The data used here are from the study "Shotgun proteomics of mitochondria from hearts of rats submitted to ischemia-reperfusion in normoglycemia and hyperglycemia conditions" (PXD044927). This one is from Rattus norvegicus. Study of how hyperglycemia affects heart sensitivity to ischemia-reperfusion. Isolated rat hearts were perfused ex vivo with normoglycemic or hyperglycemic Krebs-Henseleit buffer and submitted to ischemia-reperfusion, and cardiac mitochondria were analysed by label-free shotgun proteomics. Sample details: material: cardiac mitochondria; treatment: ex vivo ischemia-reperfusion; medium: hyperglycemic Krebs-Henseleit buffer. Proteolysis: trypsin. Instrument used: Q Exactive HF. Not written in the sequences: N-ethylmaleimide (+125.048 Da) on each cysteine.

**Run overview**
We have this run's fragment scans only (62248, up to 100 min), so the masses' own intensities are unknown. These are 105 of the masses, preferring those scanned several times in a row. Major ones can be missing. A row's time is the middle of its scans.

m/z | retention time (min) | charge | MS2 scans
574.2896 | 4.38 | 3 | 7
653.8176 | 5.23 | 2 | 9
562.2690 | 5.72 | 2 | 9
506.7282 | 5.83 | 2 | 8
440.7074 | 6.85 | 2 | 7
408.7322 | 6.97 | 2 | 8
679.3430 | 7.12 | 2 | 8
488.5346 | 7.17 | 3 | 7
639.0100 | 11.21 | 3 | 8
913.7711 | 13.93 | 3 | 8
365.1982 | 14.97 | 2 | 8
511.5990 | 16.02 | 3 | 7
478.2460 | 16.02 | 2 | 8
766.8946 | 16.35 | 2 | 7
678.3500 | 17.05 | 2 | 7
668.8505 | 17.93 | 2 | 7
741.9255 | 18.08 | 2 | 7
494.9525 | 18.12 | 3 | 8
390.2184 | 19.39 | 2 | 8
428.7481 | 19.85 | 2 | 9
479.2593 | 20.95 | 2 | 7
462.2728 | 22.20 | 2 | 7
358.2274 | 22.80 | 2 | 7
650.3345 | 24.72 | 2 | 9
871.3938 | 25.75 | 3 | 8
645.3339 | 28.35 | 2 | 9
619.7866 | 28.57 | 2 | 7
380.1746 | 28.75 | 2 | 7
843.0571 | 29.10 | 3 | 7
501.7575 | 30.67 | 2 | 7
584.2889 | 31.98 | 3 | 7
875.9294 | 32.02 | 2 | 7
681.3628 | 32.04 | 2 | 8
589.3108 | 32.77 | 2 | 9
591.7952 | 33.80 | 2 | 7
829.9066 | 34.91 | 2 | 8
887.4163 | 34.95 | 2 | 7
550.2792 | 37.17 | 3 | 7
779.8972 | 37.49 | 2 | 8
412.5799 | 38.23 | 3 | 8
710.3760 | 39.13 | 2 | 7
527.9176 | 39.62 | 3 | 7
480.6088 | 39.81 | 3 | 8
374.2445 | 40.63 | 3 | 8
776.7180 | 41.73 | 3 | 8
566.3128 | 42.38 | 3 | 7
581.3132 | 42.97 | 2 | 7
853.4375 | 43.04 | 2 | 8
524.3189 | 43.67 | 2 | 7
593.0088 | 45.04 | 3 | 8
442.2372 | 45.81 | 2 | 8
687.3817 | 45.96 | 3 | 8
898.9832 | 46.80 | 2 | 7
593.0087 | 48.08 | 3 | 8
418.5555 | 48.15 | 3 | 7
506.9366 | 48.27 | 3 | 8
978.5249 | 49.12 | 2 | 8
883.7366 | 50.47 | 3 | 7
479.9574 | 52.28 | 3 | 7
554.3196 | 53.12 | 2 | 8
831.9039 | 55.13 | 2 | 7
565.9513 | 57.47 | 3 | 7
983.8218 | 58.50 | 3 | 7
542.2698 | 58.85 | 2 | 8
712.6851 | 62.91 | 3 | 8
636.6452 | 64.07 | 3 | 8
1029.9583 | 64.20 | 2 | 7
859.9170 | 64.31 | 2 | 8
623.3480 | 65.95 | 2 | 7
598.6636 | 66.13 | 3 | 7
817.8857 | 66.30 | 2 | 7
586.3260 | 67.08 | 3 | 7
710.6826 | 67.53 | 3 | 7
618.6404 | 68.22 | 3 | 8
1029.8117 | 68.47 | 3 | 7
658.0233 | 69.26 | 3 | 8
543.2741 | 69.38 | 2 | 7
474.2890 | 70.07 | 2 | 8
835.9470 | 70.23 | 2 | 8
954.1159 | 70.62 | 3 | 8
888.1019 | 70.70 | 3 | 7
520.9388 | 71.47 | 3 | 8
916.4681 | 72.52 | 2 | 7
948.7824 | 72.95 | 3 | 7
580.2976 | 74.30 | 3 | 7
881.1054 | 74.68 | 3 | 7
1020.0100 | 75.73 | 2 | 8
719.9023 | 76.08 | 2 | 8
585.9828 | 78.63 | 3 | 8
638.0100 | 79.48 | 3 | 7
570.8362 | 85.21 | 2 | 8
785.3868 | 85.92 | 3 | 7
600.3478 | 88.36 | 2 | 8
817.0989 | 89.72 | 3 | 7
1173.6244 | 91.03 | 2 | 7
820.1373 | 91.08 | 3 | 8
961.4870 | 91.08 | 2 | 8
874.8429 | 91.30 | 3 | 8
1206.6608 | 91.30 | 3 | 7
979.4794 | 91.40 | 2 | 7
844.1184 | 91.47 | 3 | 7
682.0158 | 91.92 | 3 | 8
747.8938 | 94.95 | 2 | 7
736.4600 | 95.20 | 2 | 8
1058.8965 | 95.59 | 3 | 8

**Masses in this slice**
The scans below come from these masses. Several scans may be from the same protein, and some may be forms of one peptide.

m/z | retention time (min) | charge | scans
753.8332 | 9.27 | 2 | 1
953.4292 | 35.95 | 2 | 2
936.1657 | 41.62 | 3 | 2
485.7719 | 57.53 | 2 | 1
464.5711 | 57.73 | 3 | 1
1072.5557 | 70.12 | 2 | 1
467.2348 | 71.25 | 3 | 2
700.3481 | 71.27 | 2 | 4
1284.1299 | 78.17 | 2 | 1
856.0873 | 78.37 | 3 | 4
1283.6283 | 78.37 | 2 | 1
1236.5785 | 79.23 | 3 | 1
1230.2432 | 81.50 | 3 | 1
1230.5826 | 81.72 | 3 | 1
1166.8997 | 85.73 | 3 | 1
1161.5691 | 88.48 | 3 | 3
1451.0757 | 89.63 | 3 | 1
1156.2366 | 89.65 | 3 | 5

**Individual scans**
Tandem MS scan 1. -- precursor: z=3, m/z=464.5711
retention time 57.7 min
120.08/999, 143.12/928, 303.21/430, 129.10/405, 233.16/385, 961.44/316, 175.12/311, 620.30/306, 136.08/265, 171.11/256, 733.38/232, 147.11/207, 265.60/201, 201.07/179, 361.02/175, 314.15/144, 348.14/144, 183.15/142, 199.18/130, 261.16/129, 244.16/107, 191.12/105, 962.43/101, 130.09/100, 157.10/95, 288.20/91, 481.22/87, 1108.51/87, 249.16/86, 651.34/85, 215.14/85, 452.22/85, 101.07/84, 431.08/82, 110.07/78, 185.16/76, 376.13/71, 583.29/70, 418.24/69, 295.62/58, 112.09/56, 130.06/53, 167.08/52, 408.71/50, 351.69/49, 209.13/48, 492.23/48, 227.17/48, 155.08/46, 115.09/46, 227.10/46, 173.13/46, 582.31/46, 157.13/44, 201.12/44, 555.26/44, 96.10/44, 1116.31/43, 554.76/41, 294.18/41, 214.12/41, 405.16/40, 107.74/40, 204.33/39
Putative peptide: AVLFCLSDDKR, confident, 99%
From: Cofilin 2, muscle (Predicted), isoform CRA_b (Cfl2, A6HBL2)
Fragment annotation: R-17 immonium 112.09, F immonium 120.08, a2 143.12, b2 171.11, internal-LS-28 173.13, y1 175.12, internal-LS 201.12, internal-LF-28 233.16, internal-LF 261.16, y2 303.21, internal-FC-28 348.14, internal-FC 376.13, y3 418.24, y7(2+) 481.22, y8(2+) 554.76, y8(2+)+i 555.26, y5 620.30, y6 733.38, y7 961.44, y8 1108.51

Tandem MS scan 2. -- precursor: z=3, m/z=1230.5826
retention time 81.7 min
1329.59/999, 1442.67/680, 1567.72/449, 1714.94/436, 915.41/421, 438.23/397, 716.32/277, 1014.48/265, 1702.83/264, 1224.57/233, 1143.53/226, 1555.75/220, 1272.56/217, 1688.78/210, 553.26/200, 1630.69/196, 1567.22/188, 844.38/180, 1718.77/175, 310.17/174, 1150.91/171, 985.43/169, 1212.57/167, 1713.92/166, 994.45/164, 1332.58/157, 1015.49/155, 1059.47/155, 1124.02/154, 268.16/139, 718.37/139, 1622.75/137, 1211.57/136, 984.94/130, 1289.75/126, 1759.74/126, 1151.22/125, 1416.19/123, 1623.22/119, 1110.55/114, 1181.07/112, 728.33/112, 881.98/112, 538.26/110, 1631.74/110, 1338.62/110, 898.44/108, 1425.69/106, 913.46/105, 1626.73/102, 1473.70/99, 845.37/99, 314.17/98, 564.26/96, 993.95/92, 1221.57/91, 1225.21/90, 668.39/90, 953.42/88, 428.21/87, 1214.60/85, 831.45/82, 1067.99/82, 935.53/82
Putative peptide: EAINQGMDEELER[Deamidated]DEKVFLLGEEVAQYDGAYK, doubtful, 30%
From: Pyruvate dehydrogenase E1 component subunit beta, mitochondrial (Pdhb, P49432), if the peptide is right
Fragment annotation: y2 310.17, b3 314.17, b4 428.21, y4 438.23, b5-18 538.26, y5 553.26, y6 716.32, y7 844.38, y8 915.41, b17-18(2+) 985.43, b17(2+) 994.45, y9 1014.48, b18-17(2+) 1059.47, b18(2+) 1067.99, y10 1143.53, b20(2+) 1181.07, y21-18(2+) 1221.57, parent-18(3+) 1224.57, y11 1272.56, y12 1329.59, b23(2+) 1338.62, y24(2+) 1416.19, y13 1442.67, y25(2+) 1473.70, y14 1555.75, y27(2+) 1567.72, y28-18(2+) 1622.75, y28-17(2+) 1623.22, b28(2+) 1626.73, y28(2+) 1631.74, y29(2+) 1688.78, y15 1702.83

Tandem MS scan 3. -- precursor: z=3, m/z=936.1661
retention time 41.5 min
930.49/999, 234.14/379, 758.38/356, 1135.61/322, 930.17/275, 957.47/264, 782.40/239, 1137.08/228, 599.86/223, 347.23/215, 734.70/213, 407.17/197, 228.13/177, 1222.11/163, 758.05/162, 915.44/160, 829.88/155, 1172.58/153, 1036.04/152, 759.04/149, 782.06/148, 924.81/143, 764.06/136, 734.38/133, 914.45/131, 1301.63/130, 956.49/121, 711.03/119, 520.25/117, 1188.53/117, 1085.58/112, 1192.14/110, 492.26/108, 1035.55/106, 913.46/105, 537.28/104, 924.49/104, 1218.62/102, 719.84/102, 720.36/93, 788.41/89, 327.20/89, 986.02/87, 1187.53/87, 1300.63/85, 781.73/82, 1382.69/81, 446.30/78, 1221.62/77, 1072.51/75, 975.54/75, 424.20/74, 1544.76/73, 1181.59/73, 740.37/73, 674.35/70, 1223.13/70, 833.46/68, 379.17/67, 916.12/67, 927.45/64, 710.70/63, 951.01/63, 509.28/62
Putative peptide: QGTHITVVAHSRPVGHCLEAAAVLSK, fairly confident, 90%
From: Pyruvate dehydrogenase E1 component subunit beta, mitochondrial (Pdhb, P49432)
Fragment annotation: y2 234.14, y3 347.23, b4-17 407.17, b4 424.20, y4 446.30, a5 509.28, b5-17 520.25, b5 537.28, b7-17 720.36, parent-18(3+) 930.17, parent-17(3+) 930.49, y18(2+) 986.02, y19(2+) 1035.55, y21(2+) 1135.61, b21-17(2+) 1137.08, b22-17(2+) 1172.58, y22(2+) 1192.14, b23-18(2+) 1221.62, b23-17(2+) 1222.11

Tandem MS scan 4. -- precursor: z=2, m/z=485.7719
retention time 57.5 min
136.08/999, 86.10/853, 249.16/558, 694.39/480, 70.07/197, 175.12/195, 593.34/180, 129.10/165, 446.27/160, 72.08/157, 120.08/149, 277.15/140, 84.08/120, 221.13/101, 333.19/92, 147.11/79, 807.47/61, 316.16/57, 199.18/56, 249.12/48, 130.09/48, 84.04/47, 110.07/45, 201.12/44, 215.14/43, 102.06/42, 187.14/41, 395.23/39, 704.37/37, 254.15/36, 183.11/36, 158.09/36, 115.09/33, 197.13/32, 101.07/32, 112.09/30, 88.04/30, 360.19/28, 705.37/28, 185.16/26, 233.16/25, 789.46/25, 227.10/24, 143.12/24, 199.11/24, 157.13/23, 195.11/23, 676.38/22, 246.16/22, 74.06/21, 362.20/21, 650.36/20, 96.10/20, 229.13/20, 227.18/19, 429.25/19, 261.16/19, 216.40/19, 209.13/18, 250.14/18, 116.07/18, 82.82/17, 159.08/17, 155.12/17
Putative peptide: YLTFLSAR, confident, 99%
From: Choline transporter-like protein (Slc44a2, A0A8L2QQY0)
Fragment annotation: T immonium 74.06, L/I immonium 86.10, R-17 immonium 112.09, F immonium 120.08, Y immonium 136.08, y1-17 158.09, internal-SA 159.08, y1 175.12, internal-LS-18 183.11, internal-LT-28 187.14, internal-LT-18 197.13, internal-LS 201.12, internal-LT 215.14, internal-TF-28 221.13, y2-17 229.13, internal-FL-28 233.16, y2 246.16, internal-TF 249.12, a2 249.16, internal-FL 261.16, b2 277.15, y3-17 316.16, y3 333.19, b3-18 360.19, internal-LTF 362.20, y7-18(2+) 395.23, y4-17 429.25, y4 446.27, y5 593.34, y6-18 676.38, y6 694.39, y7-18 789.46, y7 807.47

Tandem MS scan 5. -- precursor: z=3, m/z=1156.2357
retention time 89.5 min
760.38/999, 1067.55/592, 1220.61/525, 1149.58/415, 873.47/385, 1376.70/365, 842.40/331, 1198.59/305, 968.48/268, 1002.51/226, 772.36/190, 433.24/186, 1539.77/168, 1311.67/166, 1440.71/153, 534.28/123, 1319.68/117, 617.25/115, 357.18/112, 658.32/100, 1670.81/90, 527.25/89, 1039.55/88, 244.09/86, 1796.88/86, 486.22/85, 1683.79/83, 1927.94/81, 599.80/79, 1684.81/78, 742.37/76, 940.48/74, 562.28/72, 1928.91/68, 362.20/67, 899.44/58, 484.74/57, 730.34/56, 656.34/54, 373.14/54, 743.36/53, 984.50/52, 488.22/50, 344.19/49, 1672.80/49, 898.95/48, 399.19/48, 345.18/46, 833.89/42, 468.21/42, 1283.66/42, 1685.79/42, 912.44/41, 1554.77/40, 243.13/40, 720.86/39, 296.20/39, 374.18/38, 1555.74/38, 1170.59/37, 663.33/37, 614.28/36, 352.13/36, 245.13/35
Putative peptide: SAIRDDNPVVMLENELMYGVAFELPTEAQSK, confident, 99%
From: Pyruvate dehydrogenase E1 component subunit beta, mitochondrial (Pdhb, P49432)
Fragment annotation: internal-LE 243.13, internal-EN 244.09, internal-ML 245.13, internal-PVV 296.20, y3-18 344.19, y3-17 345.18, internal-MYG 352.13, internal-LEN 357.18, y3 362.20, internal-ENE 373.14, internal-MLE 374.18, internal-PTEA 399.19, y4 433.24, b9(2+) 484.74, internal-LENE 486.22, internal-MLEN 488.22, internal-PTEAQ 527.25, b10(2+) 534.28, y5 562.28, b11(2+) 599.80, internal-PTEAQS 614.28, b12(2+) 656.34, b6 658.32, y6 663.33, b13(2+) 720.86, y7-18 742.37, y7-17 743.36, y7 760.38, b7 772.36, b15-17(2+) 833.89, b15(2+) 842.40, y8 873.47, b16(2+) 898.95, b16(2+)+i 899.44, a9 940.48, b9 968.48, y9-18 984.50, y9 1002.51, a10 1039.55, b10 1067.55, y10 1149.58, a11 1170.59, b11 1198.59, y11 1220.61, b12 1311.67, y12 1319.68, y13 1376.70, b13 1440.71, y14 1539.77, b14 1554.77, y15 1670.81, b15 1683.79, b16 1796.88, b17 1927.94

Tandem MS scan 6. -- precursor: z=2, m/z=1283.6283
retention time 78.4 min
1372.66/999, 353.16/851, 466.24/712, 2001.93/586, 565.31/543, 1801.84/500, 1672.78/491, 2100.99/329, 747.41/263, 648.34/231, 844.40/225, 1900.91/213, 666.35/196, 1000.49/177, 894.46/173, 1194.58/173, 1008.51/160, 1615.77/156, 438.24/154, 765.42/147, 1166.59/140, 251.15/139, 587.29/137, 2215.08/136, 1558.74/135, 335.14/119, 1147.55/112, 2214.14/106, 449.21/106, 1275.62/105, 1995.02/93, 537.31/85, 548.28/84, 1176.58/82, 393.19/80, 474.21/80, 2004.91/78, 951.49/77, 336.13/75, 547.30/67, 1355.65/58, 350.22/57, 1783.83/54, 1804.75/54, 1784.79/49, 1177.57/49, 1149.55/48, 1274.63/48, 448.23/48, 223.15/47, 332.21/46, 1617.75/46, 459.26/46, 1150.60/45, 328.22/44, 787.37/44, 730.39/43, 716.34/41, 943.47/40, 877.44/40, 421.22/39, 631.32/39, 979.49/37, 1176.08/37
Putative peptide: TNHLVTVEGGWPQFGVGAEICAR, confident, 99%
From: Pyruvate dehydrogenase E1 component subunit beta, mitochondrial (Pdhb, P49432)
Fragment annotation: internal-HL-28 223.15, internal-HL 251.15, b3-18 335.14, b3-17 336.13, internal-HLV 350.22, b3 353.16, a4 438.24, b4-18 448.23, b4-17 449.21, b4 466.24, y3 474.21, a5 537.31, b5-18 547.30, b5-17 548.28, b5 565.31, y4 587.29, b6-18 648.34, b6 666.35, y5 716.34, b7-18 747.41, b7 765.42, y6 787.37, y7 844.40, b8-17 877.44, b8 894.46, y8 943.47, b9 951.49, y9 1000.49, b10 1008.51, y10 1147.55, a11 1166.59, y21(2+) 1176.08, b11-18 1176.58, b11-17 1177.57, b11 1194.58, parent-18(2+) 1274.63, y11 1275.62, y12-17 1355.65, y12 1372.66, y13 1558.74, y14 1615.77, y15 1672.78, y16-18 1783.83, y16-17 1784.79, y16 1801.84, y17 1900.91, y18 2001.93, y19 2100.99

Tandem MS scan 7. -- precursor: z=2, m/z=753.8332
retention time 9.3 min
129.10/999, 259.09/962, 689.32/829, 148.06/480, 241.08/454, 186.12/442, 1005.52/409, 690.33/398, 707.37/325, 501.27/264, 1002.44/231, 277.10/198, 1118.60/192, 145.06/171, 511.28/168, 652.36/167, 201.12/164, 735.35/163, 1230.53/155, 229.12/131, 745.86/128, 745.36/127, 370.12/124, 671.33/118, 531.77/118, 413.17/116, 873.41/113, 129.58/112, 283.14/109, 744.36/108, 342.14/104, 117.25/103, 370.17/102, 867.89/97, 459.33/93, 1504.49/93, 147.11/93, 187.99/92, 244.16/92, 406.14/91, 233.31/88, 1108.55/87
Putative peptide: GSSQAGKQEEVEEE, fairly confident, 95%
From: Choline transporter-like protein (Slc44a2, A0A8L2QQY0)
Fragment annotation: b2 145.06, y1 148.06, y2-18 259.09, y2 277.10, b4-18 342.14, y3 406.14, b5-18 413.17, b8 744.36, b9 873.41, b10 1002.44

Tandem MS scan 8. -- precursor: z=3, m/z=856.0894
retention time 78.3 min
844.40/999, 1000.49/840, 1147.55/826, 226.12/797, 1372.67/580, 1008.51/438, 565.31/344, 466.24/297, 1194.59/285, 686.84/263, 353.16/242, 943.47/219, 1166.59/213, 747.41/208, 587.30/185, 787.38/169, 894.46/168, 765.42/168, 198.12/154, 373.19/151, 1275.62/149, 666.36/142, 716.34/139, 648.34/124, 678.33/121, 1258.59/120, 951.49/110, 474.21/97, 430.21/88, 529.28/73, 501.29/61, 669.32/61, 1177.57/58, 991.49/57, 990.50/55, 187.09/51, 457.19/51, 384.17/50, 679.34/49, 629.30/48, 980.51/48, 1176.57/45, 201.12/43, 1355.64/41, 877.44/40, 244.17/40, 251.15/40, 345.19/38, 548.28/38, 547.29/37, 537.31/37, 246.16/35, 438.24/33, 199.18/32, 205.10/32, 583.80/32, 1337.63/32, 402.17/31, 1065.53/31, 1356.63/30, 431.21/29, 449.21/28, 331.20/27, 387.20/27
Same neutral mass as scan 6, at another charge and at about the same time. Recurring here: scan 6's y5, y6, y7, y8, y9, y10, y11 and y12.
Putative peptide: TNHLVTVEGGWPQFGVGAEICAR, confident, 99%
From: Pyruvate dehydrogenase E1 component subunit beta, mitochondrial (Pdhb, P49432)
Fragment annotation: internal-PQ-28 198.12, internal-VT 201.12, internal-FG 205.10, internal-PQ 226.12, y2 246.16, internal-HL 251.15, b3 353.16, internal-PQF 373.19, a4 438.24, b4-17 449.21, y3-17 457.19, b4 466.24, y3 474.21, a5 537.31, b5-18 547.29, b5-17 548.28, b5 565.31, y4 587.30, y11-18(2+) 629.30, b6-18 648.34, b6 666.36, y12-17(2+) 678.33, y12(2+) 686.84, y5 716.34, b7-18 747.41, b7 765.42, y6 787.38, y7 844.40, b8-17 877.44, b8 894.46, y8 943.47, b9 951.49, b10-17 991.49, y9 1000.49, b10 1008.51, y10 1147.55, a11 1166.59, b11-18 1176.57, b11-17 1177.57, b11 1194.59, y11-17 1258.59, y11 1275.62, y12-17 1355.64, y12 1372.67

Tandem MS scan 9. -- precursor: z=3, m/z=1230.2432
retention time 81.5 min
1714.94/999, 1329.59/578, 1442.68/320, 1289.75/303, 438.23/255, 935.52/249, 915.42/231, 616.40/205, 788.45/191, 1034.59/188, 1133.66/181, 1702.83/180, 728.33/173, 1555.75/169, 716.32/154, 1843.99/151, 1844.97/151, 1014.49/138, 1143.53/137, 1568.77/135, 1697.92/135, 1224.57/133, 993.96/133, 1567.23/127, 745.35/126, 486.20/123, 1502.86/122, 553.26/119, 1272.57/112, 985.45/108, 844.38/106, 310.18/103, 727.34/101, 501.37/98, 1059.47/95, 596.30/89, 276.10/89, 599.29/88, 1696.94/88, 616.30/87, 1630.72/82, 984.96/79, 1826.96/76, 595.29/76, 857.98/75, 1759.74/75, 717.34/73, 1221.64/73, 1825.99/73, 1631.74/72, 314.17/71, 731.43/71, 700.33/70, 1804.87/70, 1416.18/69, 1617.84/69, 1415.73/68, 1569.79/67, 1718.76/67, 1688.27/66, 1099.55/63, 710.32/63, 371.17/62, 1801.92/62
Putative peptide: EAINQGMDEELERDEKVFLLGEEVAQYDGAYK, fairly confident, 90%
From: Pyruvate dehydrogenase E1 component subunit beta, mitochondrial (Pdhb, P49432)
Fragment annotation: y2 310.18, b3 314.17, y4 438.23, y5 553.26, b6-18 595.29, y6 716.32, y7 844.38, y8 915.42, b17-18(2+) 984.96, b17-17(2+) 985.45, b17(2+) 993.96, y9 1014.49, y10 1143.53, parent-17(3+) 1224.57, y11 1272.57, y12 1329.59, y13 1442.68, y14 1555.75, y27(2+) 1567.23, b14 1630.72, y29(2+) 1688.27, y15 1702.83, b15 1759.74, y16 1801.92

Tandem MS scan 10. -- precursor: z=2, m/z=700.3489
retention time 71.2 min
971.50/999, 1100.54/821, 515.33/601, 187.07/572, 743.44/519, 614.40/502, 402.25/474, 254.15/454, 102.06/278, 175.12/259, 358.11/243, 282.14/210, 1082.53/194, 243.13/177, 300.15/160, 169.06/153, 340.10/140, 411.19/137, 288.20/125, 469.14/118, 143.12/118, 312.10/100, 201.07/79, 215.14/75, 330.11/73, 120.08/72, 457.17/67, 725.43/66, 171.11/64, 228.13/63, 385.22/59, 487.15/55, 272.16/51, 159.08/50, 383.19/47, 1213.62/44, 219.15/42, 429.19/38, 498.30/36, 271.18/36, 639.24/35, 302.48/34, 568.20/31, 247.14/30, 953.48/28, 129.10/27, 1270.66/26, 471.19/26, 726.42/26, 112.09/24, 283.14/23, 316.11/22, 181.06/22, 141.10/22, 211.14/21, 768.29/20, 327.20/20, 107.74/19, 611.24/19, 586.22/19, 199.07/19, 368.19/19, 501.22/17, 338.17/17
Putative peptide: EGIECEVINLR, confident, 99%
From: Pyruvate dehydrogenase E1 component subunit beta, mitochondrial (Pdhb, P49432)
Fragment annotation: a1 102.06, R-17 immonium 112.09, internal-GI-28 143.12, a2 159.08, b2-18 169.06, internal-GI 171.11, y1 175.12, b2 187.07, internal-IE-28 215.14, internal-IN 228.13, internal-IE 243.13, y2-17 271.18, a3 272.16, b3-18 282.14, y2 288.20, b3 300.15, internal-VIN 327.20, internal-EC-28 330.11, internal-EC-18 340.10, internal-EC 358.11, y3-17 385.22, y3 402.25, b4-18 411.19, b4 429.19, internal-CEV 457.17, internal-ECE-18 469.14, internal-IEC 471.19, internal-ECE 487.15, y4-17 498.30, y4 515.33, internal-ECEV 586.22, y5 614.40, b5-18 639.24, y6-18 725.43, y6-17 726.42, y6 743.44, b6-18 768.29, y7-18 953.48, y7 971.50, y8-18 1082.53, y8 1100.54, y9 1213.62

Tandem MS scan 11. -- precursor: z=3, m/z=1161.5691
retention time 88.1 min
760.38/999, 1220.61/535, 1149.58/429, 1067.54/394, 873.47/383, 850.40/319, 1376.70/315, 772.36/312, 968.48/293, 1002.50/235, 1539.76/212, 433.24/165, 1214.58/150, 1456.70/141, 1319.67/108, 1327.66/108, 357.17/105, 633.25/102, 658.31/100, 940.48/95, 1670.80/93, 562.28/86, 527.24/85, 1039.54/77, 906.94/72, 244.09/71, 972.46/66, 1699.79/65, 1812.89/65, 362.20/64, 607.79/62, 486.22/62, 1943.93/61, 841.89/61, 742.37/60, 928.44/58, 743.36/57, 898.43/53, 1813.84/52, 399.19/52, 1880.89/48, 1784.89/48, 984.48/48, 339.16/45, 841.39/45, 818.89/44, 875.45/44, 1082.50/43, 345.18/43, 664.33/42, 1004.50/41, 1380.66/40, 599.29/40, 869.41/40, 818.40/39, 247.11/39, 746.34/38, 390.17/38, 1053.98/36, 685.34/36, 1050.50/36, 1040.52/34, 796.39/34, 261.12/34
Compared with scan 5, this peptide measures about 16.00 Da heavier. Shared peaks include that scan's y8, y9, y10, y11, y12, y13, y14 and y15. Moved by the same mass, divided by the ion's charge: that scan's b11 to 1214.58, b11(2+) to 607.79, b12 to 1327.66, b12(2+) to 664.33, b13 to 1456.70.
Putative peptide: SAIRDDNPVVM[Oxidation]LENELMYGVAFELPTEAQSK, confident, 99%
From: Pyruvate dehydrogenase E1 component subunit beta, mitochondrial (Pdhb, P49432)
Fragment annotation: internal-EN 244.09, internal-VM[Oxidation] 247.11, internal-M[Oxidation]L 261.12, internal-LEN-18 339.16, y3-17 345.18, internal-LEN 357.17, y3 362.20, internal-M[Oxidation]LE 390.17, internal-PTEA 399.19, y4 433.24, internal-LENE 486.22, internal-PTEAQ 527.24, y5 562.28, b11(2+) 607.79, b6 658.31, b12(2+) 664.33, y7-18 742.37, y7-17 743.36, y7 760.38, b7 772.36, b15-18(2+) 841.39, b15-17(2+) 841.89, b15(2+) 850.40, b8 869.41, y8 873.47, b16-17(2+) 898.43, b16(2+) 906.94, a9 940.48, b9 968.48, b17(2+) 972.46, y9 1002.50, a10 1039.54, b18(2+) 1053.98, b10 1067.54, b19(2+) 1082.50, y10 1149.58, b11 1214.58, y11 1220.61, y12 1319.67, b12 1327.66, y13 1376.70, b13 1456.70, y14 1539.76, y15 1670.80, b15 1699.79, a16 1784.89, b16 1812.89, b17 1943.93

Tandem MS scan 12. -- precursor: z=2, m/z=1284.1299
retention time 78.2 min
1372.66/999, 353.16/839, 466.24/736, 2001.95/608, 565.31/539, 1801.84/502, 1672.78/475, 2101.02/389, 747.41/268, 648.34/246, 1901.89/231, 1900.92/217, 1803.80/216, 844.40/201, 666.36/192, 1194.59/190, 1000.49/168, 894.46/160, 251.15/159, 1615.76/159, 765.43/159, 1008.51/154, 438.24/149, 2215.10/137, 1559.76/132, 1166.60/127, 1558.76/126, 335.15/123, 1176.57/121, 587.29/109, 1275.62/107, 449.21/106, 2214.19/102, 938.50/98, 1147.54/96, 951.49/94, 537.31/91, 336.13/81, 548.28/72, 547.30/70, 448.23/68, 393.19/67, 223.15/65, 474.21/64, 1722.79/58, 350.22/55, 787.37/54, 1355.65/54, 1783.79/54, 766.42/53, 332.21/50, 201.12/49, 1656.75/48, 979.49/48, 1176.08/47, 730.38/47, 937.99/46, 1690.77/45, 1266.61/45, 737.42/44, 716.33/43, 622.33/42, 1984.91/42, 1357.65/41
Putative peptide: TNHLVTVEGGWPQFGVGAEICAR isolated at M+1, confident, 99%
From: Pyruvate dehydrogenase E1 component subunit beta, mitochondrial (Pdhb, P49432)
Fragment annotation: internal-VT 201.12, internal-HL-28 223.15, internal-HL 251.15, b3-18 335.15, b3-17 336.13, internal-HLV 350.22, b3 353.16, a4 438.24, b4-18 448.23, b4-17 449.21, b4 466.24, y3 474.21, a5 537.31, b5-18 547.30, b5-17 548.28, b5 565.31, y4 587.29, b6-18 648.34, b6 666.36, y5 716.33, b7-18 747.41, b7 765.43, y6 787.37, y7 844.40, b8 894.46, b9 951.49, y9 1000.49, b10 1008.51, y10 1147.54, a11 1166.60, y21(2+) 1176.08, b11-18 1176.57, b11 1194.59, y11 1275.62, y12-17 1355.65, y12 1372.66, y13 1558.76, y13+i 1559.76, y14 1615.76, y15 1672.78, y16 1801.84, y17 1900.92, y18-17 1984.91, y18 2001.95, y19 2101.02

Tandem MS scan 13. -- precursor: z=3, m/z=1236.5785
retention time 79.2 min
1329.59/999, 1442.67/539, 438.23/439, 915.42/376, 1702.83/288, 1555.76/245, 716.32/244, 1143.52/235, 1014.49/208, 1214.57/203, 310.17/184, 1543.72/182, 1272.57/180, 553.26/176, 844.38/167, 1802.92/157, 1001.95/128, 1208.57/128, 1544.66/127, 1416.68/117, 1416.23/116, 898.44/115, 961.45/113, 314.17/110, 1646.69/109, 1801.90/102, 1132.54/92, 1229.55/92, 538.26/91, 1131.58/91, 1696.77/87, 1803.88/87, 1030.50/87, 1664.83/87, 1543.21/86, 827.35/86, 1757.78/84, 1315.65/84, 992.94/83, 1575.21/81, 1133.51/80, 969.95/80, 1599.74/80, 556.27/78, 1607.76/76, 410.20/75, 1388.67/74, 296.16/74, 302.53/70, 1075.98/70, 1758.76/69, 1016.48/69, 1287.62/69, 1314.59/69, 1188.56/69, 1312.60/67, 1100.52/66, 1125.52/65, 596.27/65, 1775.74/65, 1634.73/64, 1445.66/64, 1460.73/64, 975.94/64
Putative peptide: EAINQGM[Oxidation]DEELERDEKVFLLGEEVAQYDGAYK isolated at M+3, confident, 98%
From: Pyruvate dehydrogenase E1 component subunit beta, mitochondrial (Pdhb, P49432)
Fragment annotation: b3-18 296.16, y2 310.17, b3 314.17, b4-18 410.20, y4 438.23, b5-18 538.26, y5 553.26, b5 556.27, b6-17 596.27, y6 716.32, y7-17 827.35, y7 844.38, y8 915.42, b17-18(2+) 992.94, b17(2+) 1001.95, y9 1014.49, y10-18 1125.52, y10 1143.52, b21-17(2+) 1208.57, y11 1272.57, y12 1329.59, y13 1442.67, y14 1555.76, b14 1646.69, y15 1702.83, b15 1775.74, y16 1801.90, y16+i 1802.92

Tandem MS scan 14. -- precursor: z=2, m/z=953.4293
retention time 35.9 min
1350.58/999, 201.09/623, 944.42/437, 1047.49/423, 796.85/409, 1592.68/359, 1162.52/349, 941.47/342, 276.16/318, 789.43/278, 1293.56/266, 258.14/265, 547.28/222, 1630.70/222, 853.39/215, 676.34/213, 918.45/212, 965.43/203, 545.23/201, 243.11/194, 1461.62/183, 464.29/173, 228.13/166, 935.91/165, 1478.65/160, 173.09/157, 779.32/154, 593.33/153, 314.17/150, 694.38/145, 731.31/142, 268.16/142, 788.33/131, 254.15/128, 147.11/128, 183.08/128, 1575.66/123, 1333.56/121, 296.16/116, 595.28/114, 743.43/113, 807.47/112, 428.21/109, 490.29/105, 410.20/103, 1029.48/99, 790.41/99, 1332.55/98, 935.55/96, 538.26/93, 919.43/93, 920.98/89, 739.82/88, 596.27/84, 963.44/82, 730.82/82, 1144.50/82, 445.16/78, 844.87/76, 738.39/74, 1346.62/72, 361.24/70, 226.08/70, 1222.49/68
Relative to scan 9, this peptide measures about 1782.86 Da lighter. Recurring here: scan 9's b3 and b14. Moved by the same mass, divided by the ion's charge: scan 9's y29(2+) to 796.85 (y13(2+) here).
Putative peptide: EAINQGMDEELERDEK, confident, 99%
From: Pyruvate dehydrogenase E1 component subunit beta, mitochondrial (Pdhb, P49432)
Fragment annotation: y1 147.11, a2 173.09, b2-18 183.08, b2 201.09, internal-IN 228.13, internal-NQ 243.11, y2-18 258.14, y2 276.16, b3-18 296.16, b3 314.17, b4-18 410.20, b4 428.21, b5-18 538.26, y4 547.28, b6-18 595.28, b6-17 596.27, y12-18(2+) 730.82, y12-17(2+) 731.31, y12(2+) 739.82, y13-17(2+) 788.33, y13(2+) 796.85, y14-17(2+) 844.87, y14(2+) 853.39, y7 918.45, parent-18(2+) 944.42, y8-18 1029.48, y8 1047.49, y9-18 1144.50, y9 1162.52, y10 1293.56, y11-17 1333.56, y11 1350.58, y12-17 1461.62, y12 1478.65, y13-17 1575.66, y13 1592.68, b14 1630.70

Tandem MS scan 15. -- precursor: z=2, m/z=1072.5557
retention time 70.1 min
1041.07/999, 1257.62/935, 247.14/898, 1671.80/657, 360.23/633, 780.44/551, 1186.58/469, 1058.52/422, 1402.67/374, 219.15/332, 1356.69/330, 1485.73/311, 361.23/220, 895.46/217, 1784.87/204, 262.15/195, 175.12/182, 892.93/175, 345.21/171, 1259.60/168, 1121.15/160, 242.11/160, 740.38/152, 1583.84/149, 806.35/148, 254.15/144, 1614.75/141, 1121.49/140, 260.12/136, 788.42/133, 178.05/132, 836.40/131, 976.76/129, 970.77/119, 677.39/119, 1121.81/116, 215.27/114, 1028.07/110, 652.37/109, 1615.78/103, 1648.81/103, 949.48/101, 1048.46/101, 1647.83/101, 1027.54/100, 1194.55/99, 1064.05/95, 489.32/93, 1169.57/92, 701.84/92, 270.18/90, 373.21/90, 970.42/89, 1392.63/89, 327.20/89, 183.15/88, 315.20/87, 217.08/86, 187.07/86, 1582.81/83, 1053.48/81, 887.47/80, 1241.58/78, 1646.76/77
Putative peptide: VFLLGEEVAQYDGAYKVSR, confident, 99%
From: Pyruvate dehydrogenase E1 component subunit beta, mitochondrial (Pdhb, P49432)
Fragment annotation: y1 175.12, internal-GE 187.07, a2 219.15, b2 247.14, y2 262.15, internal-KVS 315.20, b3 360.23, y3 361.23, y4 489.32, y5 652.37, y7 780.44, b7 788.42, y15(2+) 836.40, b8 887.47, y16(2+) 892.93, y8 895.46, y17(2+) 949.48, y9 1058.52, parent-17(2+) 1064.05, y10-17 1169.57, y10 1186.58, y11 1257.62, y12 1356.69, y13 1485.73, y14 1614.75, y15 1671.80, y16 1784.87

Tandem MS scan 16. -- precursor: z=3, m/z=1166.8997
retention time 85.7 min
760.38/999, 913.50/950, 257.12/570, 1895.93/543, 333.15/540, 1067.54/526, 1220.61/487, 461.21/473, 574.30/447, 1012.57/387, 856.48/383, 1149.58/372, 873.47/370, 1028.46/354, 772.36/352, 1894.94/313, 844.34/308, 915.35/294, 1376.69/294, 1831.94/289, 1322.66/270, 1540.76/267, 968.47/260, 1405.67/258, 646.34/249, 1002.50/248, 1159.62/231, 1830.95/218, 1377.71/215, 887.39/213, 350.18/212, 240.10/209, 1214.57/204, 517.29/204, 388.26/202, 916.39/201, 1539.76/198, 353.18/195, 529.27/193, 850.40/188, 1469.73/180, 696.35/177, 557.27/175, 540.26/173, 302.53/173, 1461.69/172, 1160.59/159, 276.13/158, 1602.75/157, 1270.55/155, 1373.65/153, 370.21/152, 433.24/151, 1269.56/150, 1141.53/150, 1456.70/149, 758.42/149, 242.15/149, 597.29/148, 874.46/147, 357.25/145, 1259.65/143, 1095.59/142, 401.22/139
Relative to scan 11, the neutral mass is about 15.99 Da heavier. Shared peaks include scan 11's y4, y7, y8, y9, y10, y11, y13 and y14.
Putative peptide: SAIRDDNPVVM[Oxidation]LENELM[Oxidation]YGVAFELPTEAQSK, fairly confident, 90%
From: Pyruvate dehydrogenase E1 component subunit beta, mitochondrial (Pdhb, P49432)
Fragment annotation: y4 433.24, y7 760.38, b7 772.36, b15(2+) 850.40, y8 873.47, b9 968.47, y9 1002.50, b10 1067.54, y10 1149.58, b11 1214.57, y11 1220.61, y13 1376.69, b13 1456.70, y14 1539.76, y14+i 1540.76

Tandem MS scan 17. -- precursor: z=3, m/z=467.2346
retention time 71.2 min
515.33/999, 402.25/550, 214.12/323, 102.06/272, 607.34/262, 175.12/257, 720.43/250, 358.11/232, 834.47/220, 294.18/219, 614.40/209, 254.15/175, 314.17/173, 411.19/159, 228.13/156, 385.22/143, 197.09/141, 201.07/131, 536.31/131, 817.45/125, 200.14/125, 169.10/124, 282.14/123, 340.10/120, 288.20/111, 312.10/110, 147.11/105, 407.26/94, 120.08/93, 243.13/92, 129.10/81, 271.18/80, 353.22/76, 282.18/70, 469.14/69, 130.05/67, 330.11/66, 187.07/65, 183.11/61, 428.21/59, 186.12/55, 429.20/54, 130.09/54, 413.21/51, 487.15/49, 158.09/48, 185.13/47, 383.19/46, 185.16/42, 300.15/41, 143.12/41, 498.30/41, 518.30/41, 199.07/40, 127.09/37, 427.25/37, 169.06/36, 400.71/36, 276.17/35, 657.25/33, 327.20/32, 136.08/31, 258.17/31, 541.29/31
Same neutral mass as scan 10, in a different charge state and at about the same time. The peaks in common include that scan's b2, b3, b4, y1, y2, y3, y4 and y5.
Putative peptide: EGIECEVINLR, confident, 99%
From: Pyruvate dehydrogenase E1 component subunit beta, mitochondrial (Pdhb, P49432)
Fragment annotation: a1 102.06, y1-17 158.09, b2-18 169.06, y1 175.12, b2 187.07, internal-IN-28 200.14, internal-IN 228.13, internal-IE 243.13, y4(2+) 258.17, y2-17 271.18, b3-18 282.14, y2 288.20, b3 300.15, internal-EC-28 330.11, internal-EC-18 340.10, internal-EC 358.11, y3-17 385.22, y3 402.25, b4-18 411.19, b4 429.20, internal-ECE-18 469.14, internal-ECE 487.15, y4-17 498.30, y4 515.33, y5 614.40, b5 657.25
Likely interfering peptide: VNLAELFK, charge 2, m/z 467.27; its peaks: y1 147.11, b2 214.12, y2 294.18, b3 327.20, y3 407.26, y4 536.31, y5 607.34, y6 720.43, y7 834.47

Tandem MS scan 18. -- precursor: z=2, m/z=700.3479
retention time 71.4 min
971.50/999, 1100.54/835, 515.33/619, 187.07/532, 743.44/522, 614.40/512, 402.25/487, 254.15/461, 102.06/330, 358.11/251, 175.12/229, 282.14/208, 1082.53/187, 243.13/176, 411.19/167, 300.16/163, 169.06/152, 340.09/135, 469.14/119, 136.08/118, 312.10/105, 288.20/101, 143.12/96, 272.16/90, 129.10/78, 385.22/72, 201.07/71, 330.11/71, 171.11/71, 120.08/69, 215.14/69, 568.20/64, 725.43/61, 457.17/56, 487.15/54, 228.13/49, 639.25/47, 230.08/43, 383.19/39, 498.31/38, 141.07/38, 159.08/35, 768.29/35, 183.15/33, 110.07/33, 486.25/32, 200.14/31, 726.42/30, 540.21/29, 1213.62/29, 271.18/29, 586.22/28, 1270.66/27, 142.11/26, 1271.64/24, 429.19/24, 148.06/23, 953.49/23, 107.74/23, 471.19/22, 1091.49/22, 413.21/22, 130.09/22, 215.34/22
Same neutral mass as scan 17, at another charge and at about the same time. Shared peaks include that scan's b2, b3, y1, y2, y3, y4 and y5.
Putative peptide: EGIECEVINLR, confident, 99%
From: Pyruvate dehydrogenase E1 component subunit beta, mitochondrial (Pdhb, P49432)
Fragment annotation: a1 102.06, internal-GI-28 143.12, a2 159.08, b2-18 169.06, internal-GI 171.11, y1 175.12, b2 187.07, internal-IN-28 200.14, internal-IE-28 215.14, internal-IN 228.13, internal-IE 243.13, y2-17 271.18, a3 272.16, b3-18 282.14, y2 288.20, b3 300.16, internal-EC-28 330.11, internal-EC-18 340.09, internal-EC 358.11, y3-17 385.22, y3 402.25, b4-18 411.19, internal-CEV 457.17, internal-ECE-18 469.14, internal-IEC 471.19, y7(2+) 486.25, internal-ECE 487.15, y4-17 498.31, y4 515.33, internal-ECEV 586.22, y5 614.40, b5-18 639.25, y6-18 725.43, y6-17 726.42, y6 743.44, b6-18 768.29, y7-18 953.49, y7 971.50, y8-18 1082.53, y8 1100.54, y9 1213.62

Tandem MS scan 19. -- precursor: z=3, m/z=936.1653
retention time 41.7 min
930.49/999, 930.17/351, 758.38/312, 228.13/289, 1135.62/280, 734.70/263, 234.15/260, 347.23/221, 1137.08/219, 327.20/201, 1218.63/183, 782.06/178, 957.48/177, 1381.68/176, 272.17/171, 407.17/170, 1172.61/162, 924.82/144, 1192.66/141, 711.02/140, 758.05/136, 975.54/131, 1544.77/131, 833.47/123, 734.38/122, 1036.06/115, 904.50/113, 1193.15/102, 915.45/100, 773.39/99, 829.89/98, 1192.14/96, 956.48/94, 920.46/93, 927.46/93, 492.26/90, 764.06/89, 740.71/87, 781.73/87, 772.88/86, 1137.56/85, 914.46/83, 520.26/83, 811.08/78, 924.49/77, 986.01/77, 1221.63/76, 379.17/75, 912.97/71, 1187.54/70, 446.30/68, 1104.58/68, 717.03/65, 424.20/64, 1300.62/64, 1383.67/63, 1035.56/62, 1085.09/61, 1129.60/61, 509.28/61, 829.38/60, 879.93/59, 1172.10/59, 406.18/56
The same precursor as scan 3 and at about the same time. Recurring here: scan 3's b4, y2, y3, y4, y18(2+), y19(2+), y21(2+) and y22(2+).
Putative peptide: QGTHITVVAHSRPVGHCLEAAAVLSK, fairly confident, 90%
From: Pyruvate dehydrogenase E1 component subunit beta, mitochondrial (Pdhb, P49432)
Fragment annotation: y2 234.15, y3 347.23, b4-18 406.18, b4-17 407.17, b4 424.20, y4 446.30, b5-17 520.26, parent-18(3+) 930.17, parent-17(3+) 930.49, y18(2+) 986.01, y19(2+) 1035.56, y20(2+) 1085.09, y10 1129.60, y21(2+) 1135.62, b21-17(2+) 1137.08, b22-18(2+) 1172.10, b22-17(2+) 1172.61, y22(2+) 1192.14, b23-18(2+) 1221.63

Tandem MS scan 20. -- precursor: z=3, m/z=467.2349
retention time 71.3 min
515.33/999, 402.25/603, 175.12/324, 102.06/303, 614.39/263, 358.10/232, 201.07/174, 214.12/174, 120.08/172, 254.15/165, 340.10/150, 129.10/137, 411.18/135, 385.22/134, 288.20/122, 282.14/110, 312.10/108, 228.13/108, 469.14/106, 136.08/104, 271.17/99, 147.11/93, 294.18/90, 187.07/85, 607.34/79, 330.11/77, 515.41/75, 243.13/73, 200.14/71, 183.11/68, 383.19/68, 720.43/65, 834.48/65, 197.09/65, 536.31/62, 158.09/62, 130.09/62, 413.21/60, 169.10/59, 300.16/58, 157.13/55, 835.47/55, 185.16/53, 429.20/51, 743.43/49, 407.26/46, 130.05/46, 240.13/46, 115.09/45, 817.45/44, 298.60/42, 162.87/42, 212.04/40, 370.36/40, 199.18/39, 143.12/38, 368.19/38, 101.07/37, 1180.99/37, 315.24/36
The same neutral mass as scan 10, at another charge and at about the same time. Recurring here: scan 10's b3, b4, y1, y2, y3, y4, y5 and y6.
Putative peptide: EGIECEVINLR, confident, 99%
From: Pyruvate dehydrogenase E1 component subunit beta, mitochondrial (Pdhb, P49432)
Fragment annotation: a1 102.06, y1-17 158.09, y1 175.12, b2 187.07, internal-IN-28 200.14, internal-IN 228.13, internal-IE 243.13, y2-17 271.17, b3-18 282.14, y2 288.20, b3 300.16, internal-EC-28 330.11, internal-EC-18 340.10, internal-EC 358.10, y3-17 385.22, y3 402.25, b4-18 411.18, b4 429.20, y4 515.33, y5 614.39, y6 743.43
Likely interfering peptide: VNLAELFK, charge 2, m/z 467.27; its peaks: y1 147.11, b2 214.12, y2 294.18, y3 407.26, y4 536.31, y5 607.34, y6 720.43

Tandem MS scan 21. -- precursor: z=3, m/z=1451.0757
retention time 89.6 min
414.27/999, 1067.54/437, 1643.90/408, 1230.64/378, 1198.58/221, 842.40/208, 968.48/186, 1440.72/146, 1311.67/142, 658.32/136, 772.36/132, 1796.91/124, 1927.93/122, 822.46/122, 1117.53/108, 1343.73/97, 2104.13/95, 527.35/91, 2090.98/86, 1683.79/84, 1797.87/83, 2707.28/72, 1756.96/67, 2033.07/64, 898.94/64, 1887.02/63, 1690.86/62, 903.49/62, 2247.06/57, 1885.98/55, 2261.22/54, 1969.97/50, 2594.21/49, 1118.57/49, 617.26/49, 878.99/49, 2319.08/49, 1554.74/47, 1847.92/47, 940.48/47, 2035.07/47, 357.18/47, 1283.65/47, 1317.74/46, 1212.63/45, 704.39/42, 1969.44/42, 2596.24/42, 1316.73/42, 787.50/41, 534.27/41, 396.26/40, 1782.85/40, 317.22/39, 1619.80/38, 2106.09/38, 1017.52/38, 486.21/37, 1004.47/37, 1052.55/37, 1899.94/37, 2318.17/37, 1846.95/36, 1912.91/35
Putative peptide: SAIRDDNPVVMLENELMYGVAFELPTEAQSKDFLIPIGK isolated at M+1, confident, 99%
From: Pyruvate dehydrogenase E1 component subunit beta, mitochondrial (Pdhb, P49432)
Fragment annotation: y3 317.22, internal-LEN 357.18, y4-18 396.26, y4 414.27, y5 527.35, b10(2+) 534.27, b6 658.32, b7 772.36, y7 787.50, y15(2+) 822.46, b15(2+) 842.40, y16(2+) 878.99, b16(2+) 898.94, a9 940.48, b9 968.48, b10 1067.54, b11 1198.58, b12 1311.67, y12 1316.73, y12+i 1317.74, b13 1440.72, b14 1554.74, y15 1643.90, b15 1683.79, y16 1756.96, b16 1796.91, y33(2+) 1846.95, b17 1927.93, y18 2033.07, b18 2090.98, y19 2104.13, b20 2247.06, b23 2594.21, b24 2707.28

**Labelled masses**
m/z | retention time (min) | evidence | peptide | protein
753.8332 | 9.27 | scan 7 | GSSQAGKQEEVEEE | Slc44a2
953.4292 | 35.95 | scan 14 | EAINQGMDEELERDEK | Pdhb
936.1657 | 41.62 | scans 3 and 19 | QGTHITVVAHSRPVGHCLEAAAVLSK | Pdhb
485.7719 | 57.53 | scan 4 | YLTFLSAR | Slc44a2
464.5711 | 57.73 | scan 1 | AVLFCLSDDKR | Cfl2
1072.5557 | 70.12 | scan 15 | VFLLGEEVAQYDGAYKVSR | Pdhb
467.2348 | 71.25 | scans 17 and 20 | EGIECEVINLR | Pdhb
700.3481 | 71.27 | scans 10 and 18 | EGIECEVINLR | Pdhb
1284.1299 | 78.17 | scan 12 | TNHLVTVEGGWPQFGVGAEICAR isolated at M+1 | Pdhb
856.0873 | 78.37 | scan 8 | TNHLVTVEGGWPQFGVGAEICAR | Pdhb
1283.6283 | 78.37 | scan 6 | TNHLVTVEGGWPQFGVGAEICAR | Pdhb
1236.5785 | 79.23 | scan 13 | EAINQGM[Oxidation]DEELERDEKVFLLGEEVAQYDGAYK isolated at M+3 | Pdhb
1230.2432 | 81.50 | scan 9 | EAINQGMDEELERDEKVFLLGEEVAQYDGAYK | Pdhb
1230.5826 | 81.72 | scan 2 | EAINQGMDEELER[Deamidated]DEKVFLLGEEVAQYDGAYK (only a guess) | Pdhb, if the peptide is right
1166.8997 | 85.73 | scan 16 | SAIRDDNPVVM[Oxidation]LENELM[Oxidation]YGVAFELPTEAQSK | Pdhb
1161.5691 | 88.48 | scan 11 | SAIRDDNPVVM[Oxidation]LENELMYGVAFELPTEAQSK | Pdhb
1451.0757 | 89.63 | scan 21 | SAIRDDNPVVMLENELMYGVAFELPTEAQSKDFLIPIGK isolated at M+1 | Pdhb
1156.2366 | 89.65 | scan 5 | SAIRDDNPVVMLENELMYGVAFELPTEAQSK | Pdhb

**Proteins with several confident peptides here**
- Scans 3, 5, 6, 8, 9, 10, 11, 12, 13, 14, 15, 16, 17, 18, 19, 20 and 21: 8 peptides of Pyruvate dehydrogenase E1 component subunit beta, mitochondrial (Pdhb, P49432). These scans cover residues 37-71, 189-227, 233-269 and 286-308 of its 359 residues. Scan 2 may belong here too.
- Scans 4 and 7: 2 peptides of Choline transporter-like protein (Slc44a2, A0A8L2QQY0). These scans cover residues 120-127 and 698-711 of its 711 residues.